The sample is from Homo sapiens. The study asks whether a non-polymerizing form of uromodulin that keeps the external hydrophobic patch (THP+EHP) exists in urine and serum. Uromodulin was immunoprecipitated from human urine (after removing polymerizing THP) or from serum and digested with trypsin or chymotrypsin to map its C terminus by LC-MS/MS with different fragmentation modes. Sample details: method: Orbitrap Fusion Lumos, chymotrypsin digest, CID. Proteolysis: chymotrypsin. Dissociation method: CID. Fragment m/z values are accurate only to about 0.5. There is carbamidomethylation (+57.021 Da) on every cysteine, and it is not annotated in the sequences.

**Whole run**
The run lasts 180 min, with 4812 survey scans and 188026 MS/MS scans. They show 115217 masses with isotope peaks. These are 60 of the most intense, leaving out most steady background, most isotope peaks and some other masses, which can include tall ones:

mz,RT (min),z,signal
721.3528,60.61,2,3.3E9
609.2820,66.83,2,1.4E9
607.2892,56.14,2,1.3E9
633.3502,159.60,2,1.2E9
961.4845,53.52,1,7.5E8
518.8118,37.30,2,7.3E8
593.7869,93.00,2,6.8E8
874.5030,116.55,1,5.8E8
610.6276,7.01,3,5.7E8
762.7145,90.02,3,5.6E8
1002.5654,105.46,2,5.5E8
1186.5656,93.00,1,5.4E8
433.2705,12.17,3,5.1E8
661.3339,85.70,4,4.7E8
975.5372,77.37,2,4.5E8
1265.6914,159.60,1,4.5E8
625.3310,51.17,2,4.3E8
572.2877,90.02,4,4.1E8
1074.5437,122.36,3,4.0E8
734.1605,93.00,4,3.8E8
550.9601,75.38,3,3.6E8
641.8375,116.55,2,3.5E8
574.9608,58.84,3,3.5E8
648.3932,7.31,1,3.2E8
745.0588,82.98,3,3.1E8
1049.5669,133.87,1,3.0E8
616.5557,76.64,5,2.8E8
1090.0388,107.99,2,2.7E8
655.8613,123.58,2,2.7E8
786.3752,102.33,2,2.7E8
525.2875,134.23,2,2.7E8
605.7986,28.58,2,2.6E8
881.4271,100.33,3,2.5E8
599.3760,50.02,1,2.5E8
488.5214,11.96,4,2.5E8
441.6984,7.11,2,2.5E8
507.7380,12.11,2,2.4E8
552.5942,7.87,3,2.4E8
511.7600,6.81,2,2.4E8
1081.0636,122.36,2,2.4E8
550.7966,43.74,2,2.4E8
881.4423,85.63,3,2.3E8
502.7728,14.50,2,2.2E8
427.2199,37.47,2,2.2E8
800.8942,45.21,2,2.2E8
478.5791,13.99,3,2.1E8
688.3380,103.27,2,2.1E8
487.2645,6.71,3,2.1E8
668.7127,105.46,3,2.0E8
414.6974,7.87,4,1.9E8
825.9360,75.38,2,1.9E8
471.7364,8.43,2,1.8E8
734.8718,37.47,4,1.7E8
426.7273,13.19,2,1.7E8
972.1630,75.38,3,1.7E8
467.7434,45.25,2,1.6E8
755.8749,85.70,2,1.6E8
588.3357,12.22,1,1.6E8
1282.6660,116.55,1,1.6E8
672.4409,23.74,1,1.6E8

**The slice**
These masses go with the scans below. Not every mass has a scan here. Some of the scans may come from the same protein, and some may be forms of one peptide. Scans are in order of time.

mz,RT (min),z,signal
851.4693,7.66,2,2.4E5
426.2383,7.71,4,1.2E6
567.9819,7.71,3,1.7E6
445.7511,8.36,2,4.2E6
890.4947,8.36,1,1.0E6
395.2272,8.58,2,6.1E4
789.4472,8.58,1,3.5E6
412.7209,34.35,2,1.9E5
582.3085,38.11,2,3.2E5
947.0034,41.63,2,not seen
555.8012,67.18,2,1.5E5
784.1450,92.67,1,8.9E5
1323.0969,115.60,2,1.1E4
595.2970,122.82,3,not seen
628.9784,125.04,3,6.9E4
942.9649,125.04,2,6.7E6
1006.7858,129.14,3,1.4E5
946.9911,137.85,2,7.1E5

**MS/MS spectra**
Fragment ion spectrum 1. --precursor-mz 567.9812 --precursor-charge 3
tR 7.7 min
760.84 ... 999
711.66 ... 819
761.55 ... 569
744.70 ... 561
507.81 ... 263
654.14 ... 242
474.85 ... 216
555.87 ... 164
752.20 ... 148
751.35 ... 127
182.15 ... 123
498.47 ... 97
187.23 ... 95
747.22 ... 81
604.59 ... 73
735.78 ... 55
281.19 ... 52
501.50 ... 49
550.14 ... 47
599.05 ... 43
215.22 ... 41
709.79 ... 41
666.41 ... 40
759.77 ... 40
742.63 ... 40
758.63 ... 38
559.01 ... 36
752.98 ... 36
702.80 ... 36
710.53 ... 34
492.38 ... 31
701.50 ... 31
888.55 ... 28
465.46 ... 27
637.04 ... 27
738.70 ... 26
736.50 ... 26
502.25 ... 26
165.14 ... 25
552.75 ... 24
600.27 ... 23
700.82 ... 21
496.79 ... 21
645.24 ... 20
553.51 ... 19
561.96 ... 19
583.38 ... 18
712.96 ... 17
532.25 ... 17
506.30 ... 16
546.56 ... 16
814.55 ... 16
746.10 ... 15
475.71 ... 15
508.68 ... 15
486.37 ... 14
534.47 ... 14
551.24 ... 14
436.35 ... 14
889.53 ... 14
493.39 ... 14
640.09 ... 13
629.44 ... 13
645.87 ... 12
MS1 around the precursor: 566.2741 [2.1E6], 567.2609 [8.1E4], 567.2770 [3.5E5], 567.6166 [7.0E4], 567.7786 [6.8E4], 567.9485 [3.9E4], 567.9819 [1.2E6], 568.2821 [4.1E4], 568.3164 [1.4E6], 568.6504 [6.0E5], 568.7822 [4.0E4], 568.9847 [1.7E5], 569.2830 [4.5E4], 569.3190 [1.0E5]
Likeliest peptide: TISKAKGQPREPQVY (99%)
Fragment annotation: 182.15 (y1) | 187.23 (a2) | 215.22 (b2) | 281.19 (y2) | 474.85 (b13 3+) | 501.50 (b5) | 507.81 (b14 3+) | 599.05 (b11 2+) | 637.04 (y11 2+) | 711.66 (b13 2+) | 744.70 (y13 2+) | 752.20 (b14-H2O 2+) | 760.84 (b14 2+) | 888.55 (y7) | 889.53 (y7 isotope)

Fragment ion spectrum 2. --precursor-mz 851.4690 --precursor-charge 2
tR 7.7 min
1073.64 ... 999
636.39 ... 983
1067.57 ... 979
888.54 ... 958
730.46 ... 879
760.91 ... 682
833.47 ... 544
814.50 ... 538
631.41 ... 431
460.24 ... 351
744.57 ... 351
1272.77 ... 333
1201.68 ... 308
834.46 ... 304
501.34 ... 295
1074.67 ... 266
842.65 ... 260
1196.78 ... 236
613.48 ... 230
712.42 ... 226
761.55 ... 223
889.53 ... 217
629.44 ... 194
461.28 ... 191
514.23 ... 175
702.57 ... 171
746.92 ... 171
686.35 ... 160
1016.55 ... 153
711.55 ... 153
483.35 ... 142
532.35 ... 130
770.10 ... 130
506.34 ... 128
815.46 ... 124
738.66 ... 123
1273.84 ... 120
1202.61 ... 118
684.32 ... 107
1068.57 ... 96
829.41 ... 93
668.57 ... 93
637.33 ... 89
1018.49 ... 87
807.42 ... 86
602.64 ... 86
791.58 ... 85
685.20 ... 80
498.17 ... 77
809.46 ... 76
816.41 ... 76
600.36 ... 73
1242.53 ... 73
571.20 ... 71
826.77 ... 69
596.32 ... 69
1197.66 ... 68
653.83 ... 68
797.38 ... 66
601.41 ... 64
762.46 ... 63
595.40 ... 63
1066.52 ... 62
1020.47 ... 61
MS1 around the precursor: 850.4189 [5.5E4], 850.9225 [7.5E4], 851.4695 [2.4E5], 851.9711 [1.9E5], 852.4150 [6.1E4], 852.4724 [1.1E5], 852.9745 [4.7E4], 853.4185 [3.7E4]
Same neutral mass as scan 1, at another charge and at about the same time. Recurring here: scan 1's b5, b13 2+, b14 2+, y7 and y13 2+.
Likeliest peptide: TISKAKGQPREPQVY (99%)
Fragment annotation: 483.35 (b5-H2O) | 501.34 (b5) | 506.34 (y4) | 629.44 (b6) | 686.35 (b7) | 711.55 (b13 2+) | 744.57 (y13 2+) | 760.91 (b14 2+) | 791.58 (y6) | 797.38 (b8-NH3) | 814.50 (b8) | 815.46 (b8 isotope) | 842.65 (parent-H2O 2+) | 888.54 (y7) | 889.53 (y7 isotope) | 1016.55 (y8) | 1067.57 (b10) | 1068.57 (b10 isotope) | 1073.64 (y9) | 1074.67 (y9 isotope) | 1196.78 (b11) | 1197.66 (b11 isotope) | 1201.68 (y10) | 1202.61 (y10 isotope) | 1272.77 (y11) | 1273.84 (y11 isotope)

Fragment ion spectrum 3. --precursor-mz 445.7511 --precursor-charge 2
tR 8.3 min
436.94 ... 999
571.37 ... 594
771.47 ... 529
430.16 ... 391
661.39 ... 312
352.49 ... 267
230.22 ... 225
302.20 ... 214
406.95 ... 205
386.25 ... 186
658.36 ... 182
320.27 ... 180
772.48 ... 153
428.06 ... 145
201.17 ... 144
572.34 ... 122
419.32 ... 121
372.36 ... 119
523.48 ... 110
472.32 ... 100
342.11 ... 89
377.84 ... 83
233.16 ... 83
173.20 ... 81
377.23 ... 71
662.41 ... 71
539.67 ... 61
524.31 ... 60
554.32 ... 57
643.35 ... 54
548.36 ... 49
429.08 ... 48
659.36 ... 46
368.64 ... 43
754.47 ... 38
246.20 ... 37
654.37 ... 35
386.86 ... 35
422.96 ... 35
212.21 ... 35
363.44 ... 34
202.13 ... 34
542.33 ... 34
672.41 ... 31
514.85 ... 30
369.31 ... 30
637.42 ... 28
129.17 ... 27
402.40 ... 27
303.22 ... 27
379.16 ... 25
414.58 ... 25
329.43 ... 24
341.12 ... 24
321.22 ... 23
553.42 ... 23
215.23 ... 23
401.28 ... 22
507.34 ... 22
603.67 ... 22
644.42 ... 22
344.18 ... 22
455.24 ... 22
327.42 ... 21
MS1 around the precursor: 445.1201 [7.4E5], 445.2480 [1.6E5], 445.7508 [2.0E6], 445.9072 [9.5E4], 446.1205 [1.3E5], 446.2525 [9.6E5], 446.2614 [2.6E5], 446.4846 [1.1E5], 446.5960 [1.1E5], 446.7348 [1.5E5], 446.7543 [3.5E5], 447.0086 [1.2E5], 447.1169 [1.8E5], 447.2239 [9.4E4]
Likeliest peptide: TKNQVSLT (99%)
Fragment annotation: 212.21 (b2-H2O) | 215.23 (y2-H2O) | 230.22 (b2) | 233.16 (y2) | 302.20 (y3-H2O) | 320.27 (y3) | 344.18 (b3) | 386.25 (b7 2+ or y7-H2O 2+) | 401.28 (y4-H2O) | 419.32 (y4) | 436.94 (parent-H2O 2+) | 455.24 (b4-NH3) | 472.32 (b4) | 553.42 (b5-H2O) | 554.32 (b5-NH3) | 571.37 (b5) | 572.34 (b5 isotope) | 643.35 (y6-H2O) | 658.36 (b6) | 659.36 (b6 isotope) | 661.39 (y6) | 662.41 (y6 isotope) | 754.47 (b7-NH3) | 771.47 (b7)

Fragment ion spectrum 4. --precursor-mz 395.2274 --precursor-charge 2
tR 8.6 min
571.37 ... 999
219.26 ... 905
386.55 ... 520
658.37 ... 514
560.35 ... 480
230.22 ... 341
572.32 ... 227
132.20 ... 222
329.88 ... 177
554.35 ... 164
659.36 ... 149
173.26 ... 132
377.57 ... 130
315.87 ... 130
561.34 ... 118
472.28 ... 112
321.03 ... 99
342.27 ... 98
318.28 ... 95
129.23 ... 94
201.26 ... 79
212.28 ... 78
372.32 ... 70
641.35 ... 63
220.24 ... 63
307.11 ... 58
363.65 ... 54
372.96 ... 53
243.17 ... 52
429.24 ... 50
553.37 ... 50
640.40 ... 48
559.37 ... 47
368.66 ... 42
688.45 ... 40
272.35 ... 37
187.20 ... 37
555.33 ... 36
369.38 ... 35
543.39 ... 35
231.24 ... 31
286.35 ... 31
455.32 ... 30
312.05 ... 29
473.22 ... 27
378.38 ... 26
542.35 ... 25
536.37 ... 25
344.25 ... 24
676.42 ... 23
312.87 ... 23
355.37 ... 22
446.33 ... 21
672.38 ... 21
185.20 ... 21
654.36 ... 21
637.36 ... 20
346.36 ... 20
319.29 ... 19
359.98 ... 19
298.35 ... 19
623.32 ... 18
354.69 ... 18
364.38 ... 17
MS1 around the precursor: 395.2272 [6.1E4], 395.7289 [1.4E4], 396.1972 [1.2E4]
Against scan 3, this peptide measures about 101.05 Da lighter. The peaks in common include scan 3's b2, b3, b4, b5 and b6. Moved by the same mass: that scan's y2 to 132.20 (y1 here), y3 to 219.26 (y2 here), y4 to 318.28 (y3 here), y6 to 560.35 (y5 here).
Likeliest peptide: TKNQVSL (99%)
Fragment annotation: 132.20 (y1) | 201.26 (y2-H2O) | 212.28 (b2-H2O) | 219.26 (y2) | 230.22 (b2) | 318.28 (y3) | 329.88 (b6 2+) | 344.25 (b3) | 386.55 (parent-H2O 2+) | 429.24 (y4-NH3) | 446.33 (y4) | 455.32 (b4-NH3) | 472.28 (b4) | 473.22 (b4 isotope) | 542.35 (y5-H2O) | 553.37 (b5-H2O) | 554.35 (b5-NH3) | 555.33 (b5-NH3 isotope) | 560.35 (y5) | 561.34 (y5 isotope) | 571.37 (b5) | 572.32 (b5 isotope) | 640.40 (b6-H2O) | 641.35 (b6-NH3) | 658.37 (b6) | 659.36 (b6 isotope) | 688.45 (y6)

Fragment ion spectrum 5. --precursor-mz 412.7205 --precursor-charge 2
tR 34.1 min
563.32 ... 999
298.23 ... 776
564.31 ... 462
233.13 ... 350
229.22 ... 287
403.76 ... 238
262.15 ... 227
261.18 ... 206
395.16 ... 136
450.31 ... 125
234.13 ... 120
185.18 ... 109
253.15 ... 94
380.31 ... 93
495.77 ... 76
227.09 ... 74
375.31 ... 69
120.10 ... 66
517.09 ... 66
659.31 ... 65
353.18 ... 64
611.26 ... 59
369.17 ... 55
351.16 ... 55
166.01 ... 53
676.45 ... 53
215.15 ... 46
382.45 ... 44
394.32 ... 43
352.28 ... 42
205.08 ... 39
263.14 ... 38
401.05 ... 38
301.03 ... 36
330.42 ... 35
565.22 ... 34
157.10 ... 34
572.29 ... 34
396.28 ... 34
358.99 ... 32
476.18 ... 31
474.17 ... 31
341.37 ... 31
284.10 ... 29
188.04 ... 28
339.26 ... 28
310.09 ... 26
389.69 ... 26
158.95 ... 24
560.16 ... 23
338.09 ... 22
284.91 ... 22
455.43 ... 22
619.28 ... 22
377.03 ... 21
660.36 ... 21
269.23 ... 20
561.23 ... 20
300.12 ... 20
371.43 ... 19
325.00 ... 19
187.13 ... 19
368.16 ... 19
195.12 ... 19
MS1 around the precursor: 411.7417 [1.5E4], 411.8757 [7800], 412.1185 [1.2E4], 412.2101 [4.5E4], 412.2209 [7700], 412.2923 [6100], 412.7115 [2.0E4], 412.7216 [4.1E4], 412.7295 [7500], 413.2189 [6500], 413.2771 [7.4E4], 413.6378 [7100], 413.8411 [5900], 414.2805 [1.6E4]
Likeliest peptide: TCLVKGF (60%)
Fragment annotation: 120.10 (imm(F)) | 166.01 (y1) | 205.08 (y2-H2O) | 262.15 (b2) | 351.16 (y3) | 403.76 (parent-H2O 2+) | 450.31 (y4) | 474.17 (b4) | 563.32 (y5) | 564.31 (y5 isotope) | 659.31 (b6) | 660.36 (b6 isotope)

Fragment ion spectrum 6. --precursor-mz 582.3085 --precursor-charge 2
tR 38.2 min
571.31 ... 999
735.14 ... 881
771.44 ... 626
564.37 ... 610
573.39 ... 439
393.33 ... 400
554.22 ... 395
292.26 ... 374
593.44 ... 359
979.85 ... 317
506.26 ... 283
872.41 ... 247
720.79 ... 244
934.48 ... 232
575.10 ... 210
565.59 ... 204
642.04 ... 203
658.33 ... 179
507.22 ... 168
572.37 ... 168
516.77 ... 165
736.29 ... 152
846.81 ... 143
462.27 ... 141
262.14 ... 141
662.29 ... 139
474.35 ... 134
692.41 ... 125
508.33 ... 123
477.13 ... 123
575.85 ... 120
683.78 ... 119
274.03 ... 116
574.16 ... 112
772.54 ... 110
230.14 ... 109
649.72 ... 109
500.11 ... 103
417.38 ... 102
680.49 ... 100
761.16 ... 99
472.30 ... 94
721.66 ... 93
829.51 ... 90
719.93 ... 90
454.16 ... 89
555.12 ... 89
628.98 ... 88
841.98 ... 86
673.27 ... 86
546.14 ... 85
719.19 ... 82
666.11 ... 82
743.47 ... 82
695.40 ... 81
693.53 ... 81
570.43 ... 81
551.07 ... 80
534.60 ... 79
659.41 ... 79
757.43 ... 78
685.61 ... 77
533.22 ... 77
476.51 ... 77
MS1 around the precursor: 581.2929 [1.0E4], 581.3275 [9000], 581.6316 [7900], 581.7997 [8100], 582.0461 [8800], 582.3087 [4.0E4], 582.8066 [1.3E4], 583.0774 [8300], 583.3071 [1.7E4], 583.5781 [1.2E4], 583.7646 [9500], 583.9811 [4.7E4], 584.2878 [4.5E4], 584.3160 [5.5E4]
Compared with scan 3, the neutral mass is about 273.11 Da heavier. Shared peaks include that scan's b2, b4, b5, b6 and b7. Moved by the same mass: that scan's y2 to 506.26 (y4 here), y3 to 593.44 (y5 here), y4 to 692.41 (y6 here), y6 to 934.48 (y8 here).
Likeliest peptide: TKNQVSLTCL (99%)
Fragment annotation: 230.14 (b2) | 292.26 (y2) | 393.33 (y3) | 454.16 (b4-H2O) | 472.30 (b4) | 506.26 (y4) | 571.31 (b5) | 572.37 (b5 isotope) | 573.39 (parent-H2O 2+) | 593.44 (y5) | 658.33 (b6) | 659.41 (b6 isotope) | 692.41 (y6) | 743.47 (a7) | 771.44 (b7) | 772.54 (b7 isotope) | 872.41 (b8) | 934.48 (y8)

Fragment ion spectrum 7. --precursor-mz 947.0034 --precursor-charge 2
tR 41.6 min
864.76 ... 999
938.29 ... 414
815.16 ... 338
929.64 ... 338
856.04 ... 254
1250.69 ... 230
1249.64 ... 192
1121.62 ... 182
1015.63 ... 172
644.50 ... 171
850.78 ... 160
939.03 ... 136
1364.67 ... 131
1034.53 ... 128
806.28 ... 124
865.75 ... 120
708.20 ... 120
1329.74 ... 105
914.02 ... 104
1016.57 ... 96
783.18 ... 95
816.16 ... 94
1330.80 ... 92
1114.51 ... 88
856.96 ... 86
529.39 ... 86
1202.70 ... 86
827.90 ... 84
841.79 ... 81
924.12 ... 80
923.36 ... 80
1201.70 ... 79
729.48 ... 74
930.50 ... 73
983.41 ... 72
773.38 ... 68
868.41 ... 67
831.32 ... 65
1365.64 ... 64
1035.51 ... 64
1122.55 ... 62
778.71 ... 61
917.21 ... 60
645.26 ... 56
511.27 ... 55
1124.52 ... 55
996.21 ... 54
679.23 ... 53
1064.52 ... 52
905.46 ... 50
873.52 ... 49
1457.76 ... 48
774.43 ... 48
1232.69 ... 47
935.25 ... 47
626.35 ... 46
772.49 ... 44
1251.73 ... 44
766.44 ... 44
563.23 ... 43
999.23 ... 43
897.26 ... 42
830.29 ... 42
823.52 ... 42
Likeliest peptide: SKLTVDKSRWQQGNVF (99%)
Fragment annotation: 511.27 (b5-H2O) | 529.39 (b5) | 626.35 (b6-H2O) | 644.50 (b6) | 772.49 (b7) | 783.18 (y13 2+) | 815.16 (b14 2+) | 864.76 (b15 2+) | 938.29 (parent-H2O 2+) | 1015.63 (b9) | 1016.57 (b9 isotope) | 1034.53 (y8) | 1035.51 (y8 isotope) | 1121.62 (y9) | 1122.55 (y9 isotope) | 1201.70 (b10) | 1232.69 (y10-NH3) | 1249.64 (y10) | 1329.74 (b11) | 1330.80 (b11 isotope) | 1364.67 (y11) | 1365.64 (y11 isotope) | 1457.76 (b12)

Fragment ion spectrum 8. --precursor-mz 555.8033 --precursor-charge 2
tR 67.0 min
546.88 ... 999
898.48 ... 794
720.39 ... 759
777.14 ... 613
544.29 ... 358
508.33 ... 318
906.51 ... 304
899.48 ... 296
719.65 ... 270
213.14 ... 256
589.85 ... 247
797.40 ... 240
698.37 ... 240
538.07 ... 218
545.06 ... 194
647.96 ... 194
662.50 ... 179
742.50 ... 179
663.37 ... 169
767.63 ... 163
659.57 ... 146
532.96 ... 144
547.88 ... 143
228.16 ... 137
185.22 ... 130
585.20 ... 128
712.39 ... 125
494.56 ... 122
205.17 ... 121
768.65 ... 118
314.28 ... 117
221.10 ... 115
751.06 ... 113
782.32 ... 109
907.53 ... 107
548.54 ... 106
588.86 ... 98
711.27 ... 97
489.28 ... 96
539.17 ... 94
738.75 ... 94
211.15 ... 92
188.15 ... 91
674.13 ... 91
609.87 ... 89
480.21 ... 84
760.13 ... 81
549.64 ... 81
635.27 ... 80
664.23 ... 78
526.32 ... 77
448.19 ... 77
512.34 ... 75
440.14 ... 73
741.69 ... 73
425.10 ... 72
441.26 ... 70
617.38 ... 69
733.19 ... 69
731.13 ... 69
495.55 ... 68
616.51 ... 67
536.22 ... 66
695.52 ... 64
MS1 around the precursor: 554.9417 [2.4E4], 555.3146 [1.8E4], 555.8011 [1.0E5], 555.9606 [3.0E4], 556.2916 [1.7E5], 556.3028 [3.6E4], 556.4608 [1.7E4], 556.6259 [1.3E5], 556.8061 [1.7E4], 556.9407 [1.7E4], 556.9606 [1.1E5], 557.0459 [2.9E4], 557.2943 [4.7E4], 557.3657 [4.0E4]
Likeliest peptide: VLTVLHQDW (99%)
Fragment annotation: 185.22 (a2) | 205.17 (y1) | 213.14 (b2) | 314.28 (b3) | 448.19 (y3) | 508.33 (b5-H2O) | 526.32 (b5) | 546.88 (parent-H2O 2+) | 585.20 (y4) | 698.37 (y5) | 797.40 (y6) | 898.48 (y7) | 899.48 (y7 isotope) | 906.51 (b8) | 907.53 (b8 isotope)

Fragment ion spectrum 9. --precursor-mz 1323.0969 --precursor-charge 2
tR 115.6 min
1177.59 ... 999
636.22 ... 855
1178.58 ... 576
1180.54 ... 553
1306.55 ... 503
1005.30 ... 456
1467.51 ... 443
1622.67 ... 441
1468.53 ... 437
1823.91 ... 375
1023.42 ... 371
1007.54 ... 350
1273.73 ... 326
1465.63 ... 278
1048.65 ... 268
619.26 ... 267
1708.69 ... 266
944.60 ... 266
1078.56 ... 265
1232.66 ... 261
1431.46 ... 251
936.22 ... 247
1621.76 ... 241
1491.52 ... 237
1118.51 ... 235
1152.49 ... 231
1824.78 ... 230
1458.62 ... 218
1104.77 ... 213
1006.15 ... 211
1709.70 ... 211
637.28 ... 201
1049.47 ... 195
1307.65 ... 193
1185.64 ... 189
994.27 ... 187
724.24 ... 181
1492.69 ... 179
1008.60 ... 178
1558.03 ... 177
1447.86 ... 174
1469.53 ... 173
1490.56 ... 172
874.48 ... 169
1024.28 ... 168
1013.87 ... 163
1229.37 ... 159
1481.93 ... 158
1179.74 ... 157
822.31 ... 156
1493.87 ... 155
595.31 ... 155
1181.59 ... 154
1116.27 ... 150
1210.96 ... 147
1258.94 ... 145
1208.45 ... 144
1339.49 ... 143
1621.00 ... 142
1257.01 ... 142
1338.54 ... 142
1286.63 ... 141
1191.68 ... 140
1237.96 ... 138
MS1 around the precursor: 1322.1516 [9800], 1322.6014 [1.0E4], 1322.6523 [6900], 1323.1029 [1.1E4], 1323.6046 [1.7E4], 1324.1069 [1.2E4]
Likeliest peptide: VKGFYPSDIAVEWESN[Deamidated]GQPENNY as its M+1 isotope (80%); VKGFYPSDIAVEWESNGQPEN[Deamidated]NY as its M+1 isotope (5%)
Fragment annotation, taking the likeliest candidate: 595.31 (b5) | 619.26 (y5-NH3) | 636.22 (y5) | 637.28 (y5 isotope) | 936.22 (y8) | 1007.54 (b9) | 1008.60 (b9 isotope) | 1023.42 (y9) | 1024.28 (y9 isotope) | 1078.56 (b10) | 1152.49 (y10) | 1177.59 (b11) | 1178.58 (b11 isotope) | 1306.55 (b12) | 1307.65 (b12 isotope) | 1338.54 (y11) | 1339.49 (y11 isotope) | 1467.51 (y12) | 1468.53 (y12 isotope) | 1621.76 (b14) | 1708.69 (b15) | 1709.70 (b15 isotope) | 1823.91 (b16) | 1824.78 (b16 isotope)

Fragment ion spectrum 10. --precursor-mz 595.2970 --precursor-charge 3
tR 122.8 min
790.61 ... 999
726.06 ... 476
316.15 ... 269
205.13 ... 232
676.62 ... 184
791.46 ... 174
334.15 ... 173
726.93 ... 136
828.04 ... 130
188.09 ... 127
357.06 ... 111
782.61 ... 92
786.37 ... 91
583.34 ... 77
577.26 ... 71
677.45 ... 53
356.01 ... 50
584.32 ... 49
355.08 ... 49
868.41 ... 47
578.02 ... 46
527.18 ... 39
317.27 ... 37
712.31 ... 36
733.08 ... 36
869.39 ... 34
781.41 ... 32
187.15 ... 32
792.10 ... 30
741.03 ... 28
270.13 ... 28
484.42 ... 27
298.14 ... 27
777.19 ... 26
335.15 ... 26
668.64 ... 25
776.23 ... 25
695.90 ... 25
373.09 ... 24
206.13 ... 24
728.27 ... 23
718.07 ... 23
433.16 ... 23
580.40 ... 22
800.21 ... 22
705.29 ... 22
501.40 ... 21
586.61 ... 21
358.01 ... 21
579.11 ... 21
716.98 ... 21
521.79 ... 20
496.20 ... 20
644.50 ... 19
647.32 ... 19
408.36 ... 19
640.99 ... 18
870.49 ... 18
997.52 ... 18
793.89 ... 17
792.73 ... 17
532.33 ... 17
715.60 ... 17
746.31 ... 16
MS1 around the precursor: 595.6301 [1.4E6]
Likeliest peptide: CLVKGFYPSDIAVEW (99%)
Fragment annotation: 188.09 (y1-NH3) | 205.13 (y1) | 316.15 (y2-H2O) | 334.15 (y2) | 373.09 (b3) | 433.16 (y3) | 501.40 (b4) | 676.62 (b12 2+) | 705.29 (b6) | 726.06 (b13 2+) | 790.61 (b14 2+) | 868.41 (b7) | 869.39 (b7 isotope)

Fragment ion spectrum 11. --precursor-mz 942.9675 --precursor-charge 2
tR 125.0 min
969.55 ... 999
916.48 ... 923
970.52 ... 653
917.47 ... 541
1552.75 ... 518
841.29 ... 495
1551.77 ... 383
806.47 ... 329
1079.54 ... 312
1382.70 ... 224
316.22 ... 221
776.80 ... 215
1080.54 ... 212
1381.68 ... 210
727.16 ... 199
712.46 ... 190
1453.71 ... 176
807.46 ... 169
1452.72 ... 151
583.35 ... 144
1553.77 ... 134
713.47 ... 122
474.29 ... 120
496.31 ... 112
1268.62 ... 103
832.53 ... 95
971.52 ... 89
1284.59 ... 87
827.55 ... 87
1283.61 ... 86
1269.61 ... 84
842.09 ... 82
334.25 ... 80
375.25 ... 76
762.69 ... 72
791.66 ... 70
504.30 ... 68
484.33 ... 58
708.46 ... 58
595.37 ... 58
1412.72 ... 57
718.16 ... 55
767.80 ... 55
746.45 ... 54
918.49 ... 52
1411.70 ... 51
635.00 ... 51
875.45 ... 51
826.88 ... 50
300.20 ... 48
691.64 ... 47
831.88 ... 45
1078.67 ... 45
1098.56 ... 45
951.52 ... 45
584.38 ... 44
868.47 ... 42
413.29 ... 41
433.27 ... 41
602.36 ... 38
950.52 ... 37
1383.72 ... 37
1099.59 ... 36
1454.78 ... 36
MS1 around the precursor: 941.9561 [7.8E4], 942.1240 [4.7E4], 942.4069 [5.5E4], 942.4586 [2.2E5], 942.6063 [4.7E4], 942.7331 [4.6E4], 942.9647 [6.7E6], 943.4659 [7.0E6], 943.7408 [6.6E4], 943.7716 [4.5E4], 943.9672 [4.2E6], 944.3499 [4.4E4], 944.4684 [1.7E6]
Compared with scan 10, the neutral mass is about 101.05 Da heavier. Recurring here: that scan's y2 and y3. Shifted by that mass, divided by the ion's charge: that scan's b3 to 474.29 (b4 here), b4 to 602.36 (b5 here), b6 to 806.47 (b7 here), b7 to 969.55 (b8 here), b12 2+ to 727.16 (b13 2+ here).
Likeliest peptide: TCLVKGFYPSDIAVEW (99%)
Fragment annotation: 316.22 (y2-H2O) | 334.25 (y2) | 375.25 (b3) | 433.27 (y3) | 474.29 (b4) | 504.30 (y4) | 602.36 (b5) | 727.16 (b13 2+) | 806.47 (b7) | 807.46 (b7 isotope) | 841.29 (b15 2+) | 916.48 (y8) | 917.47 (y8 isotope) | 951.52 (b8-H2O) | 969.55 (b8) | 970.52 (b8 isotope) | 1079.54 (y9) | 1080.54 (y9 isotope) | 1268.62 (b11) | 1269.61 (b11 isotope) | 1283.61 (y11) | 1284.59 (y11 isotope) | 1381.68 (b12) | 1382.70 (b12 isotope) | 1411.70 (y12) | 1412.72 (y12 isotope) | 1452.72 (b13) | 1551.77 (b14)

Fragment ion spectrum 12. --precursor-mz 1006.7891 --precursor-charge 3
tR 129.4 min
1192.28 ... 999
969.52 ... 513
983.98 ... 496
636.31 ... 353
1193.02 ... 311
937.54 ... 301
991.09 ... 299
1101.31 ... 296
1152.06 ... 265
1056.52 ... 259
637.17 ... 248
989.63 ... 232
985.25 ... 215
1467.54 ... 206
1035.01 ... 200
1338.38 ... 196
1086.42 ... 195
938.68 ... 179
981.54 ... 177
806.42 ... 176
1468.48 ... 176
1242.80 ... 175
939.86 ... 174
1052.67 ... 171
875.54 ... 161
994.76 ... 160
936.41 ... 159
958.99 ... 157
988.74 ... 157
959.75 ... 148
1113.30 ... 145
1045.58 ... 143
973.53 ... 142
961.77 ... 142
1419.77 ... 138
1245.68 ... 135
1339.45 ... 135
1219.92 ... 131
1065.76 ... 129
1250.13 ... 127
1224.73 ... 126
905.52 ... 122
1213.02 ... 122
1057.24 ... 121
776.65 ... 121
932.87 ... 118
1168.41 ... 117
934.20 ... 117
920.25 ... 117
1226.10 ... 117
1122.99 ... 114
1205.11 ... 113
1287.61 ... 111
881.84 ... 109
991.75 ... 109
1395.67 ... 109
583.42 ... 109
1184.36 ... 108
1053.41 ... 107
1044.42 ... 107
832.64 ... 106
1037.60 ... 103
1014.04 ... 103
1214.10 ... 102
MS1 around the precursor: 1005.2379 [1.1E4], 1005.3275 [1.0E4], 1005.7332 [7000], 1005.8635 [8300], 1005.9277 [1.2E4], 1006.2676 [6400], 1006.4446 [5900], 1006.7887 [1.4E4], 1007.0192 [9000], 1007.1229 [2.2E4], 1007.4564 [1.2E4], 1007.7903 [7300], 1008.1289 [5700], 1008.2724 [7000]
Relative to scan 11, this peptide measures about 1133.43 Da heavier. Recurring here: scan 11's b7 and b8. Moved by the same mass: scan 11's y2 to 1467.54 (y12 here).
Likeliest peptide: TCLVKGFYPSDIAVEWESN[Deamidated]GQPENNY (75%); TCLVKGFYPSDIAVEWESNGQ[Deamidated]PENNY (10%)
The peaks do not settle the modification site.
Fragment annotation, taking the likeliest candidate: 636.31 (y5) | 776.65 (b14 2+) | 806.42 (b7) | 934.20 (b16 2+) | 936.41 (y8) | 969.52 (b8) | 1192.28 (b21 2+) | 1338.38 (y11) | 1339.45 (y11 isotope) | 1467.54 (y12) | 1468.48 (y12 isotope)

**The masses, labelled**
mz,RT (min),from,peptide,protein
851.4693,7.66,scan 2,TISKAKGQPREPQVY,Immunoglobulin gamma-1 heavy chain (P0DOX5) (or a close relative)
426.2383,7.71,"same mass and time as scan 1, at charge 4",TISKAKGQPREPQVY,Immunoglobulin gamma-1 heavy chain (P0DOX5) (or a close relative)
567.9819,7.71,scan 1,TISKAKGQPREPQVY,Immunoglobulin gamma-1 heavy chain (P0DOX5) (or a close relative)
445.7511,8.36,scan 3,TKNQVSLT,Immunoglobulin gamma-1 heavy chain (P0DOX5) (or a close relative)
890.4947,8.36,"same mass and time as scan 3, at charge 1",TKNQVSLT,Immunoglobulin gamma-1 heavy chain (P0DOX5) (or a close relative)
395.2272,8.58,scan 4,TKNQVSL,Immunoglobulin gamma-1 heavy chain (P0DOX5) (or a close relative)
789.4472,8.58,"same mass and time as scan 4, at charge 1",TKNQVSL,Immunoglobulin gamma-1 heavy chain (P0DOX5) (or a close relative)
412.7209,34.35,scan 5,TCLVKGF (uncertain),"Immunoglobulin gamma-1 heavy chain (P0DOX5) (or a close relative), if the peptide is right"
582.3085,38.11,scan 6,TKNQVSLTCL,Immunoglobulin gamma-1 heavy chain (P0DOX5) (or a close relative)
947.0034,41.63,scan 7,SKLTVDKSRWQQGNVF,Immunoglobulin gamma-1 heavy chain (P0DOX5) (or a close relative)
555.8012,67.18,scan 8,VLTVLHQDW,Immunoglobulin gamma-1 heavy chain (P0DOX5) (or a close relative)
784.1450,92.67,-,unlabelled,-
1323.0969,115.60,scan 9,VKGFYPSDIAVEWESN[Deamidated]GQPENNY as its M+1 isotope (uncertain),Immunoglobulin gamma-1 heavy chain (P0DOX5) (or a close relative)
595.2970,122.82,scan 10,CLVKGFYPSDIAVEW,Immunoglobulin gamma-1 heavy chain (P0DOX5) (or a close relative)
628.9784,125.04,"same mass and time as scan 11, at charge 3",TCLVKGFYPSDIAVEW,Immunoglobulin gamma-1 heavy chain (P0DOX5) (or a close relative)
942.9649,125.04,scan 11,TCLVKGFYPSDIAVEW,Immunoglobulin gamma-1 heavy chain (P0DOX5) (or a close relative)
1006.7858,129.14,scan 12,TCLVKGFYPSDIAVEWESN[Deamidated]GQPENNY (site uncertain),Immunoglobulin gamma-1 heavy chain (P0DOX5) (or a close relative)
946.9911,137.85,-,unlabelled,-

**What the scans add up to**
- Scans 1, 2, 3, 4, 6, 7, 8, 9, 10, 11 and 12: 10 peptides of Immunoglobulin gamma-1 heavy chain (P0DOX5). These scans cover residues 307-315, 337-351, 361-393 and 410-425 of its 449 residues. Each could also come from a close relative. Scan 5 may belong here too.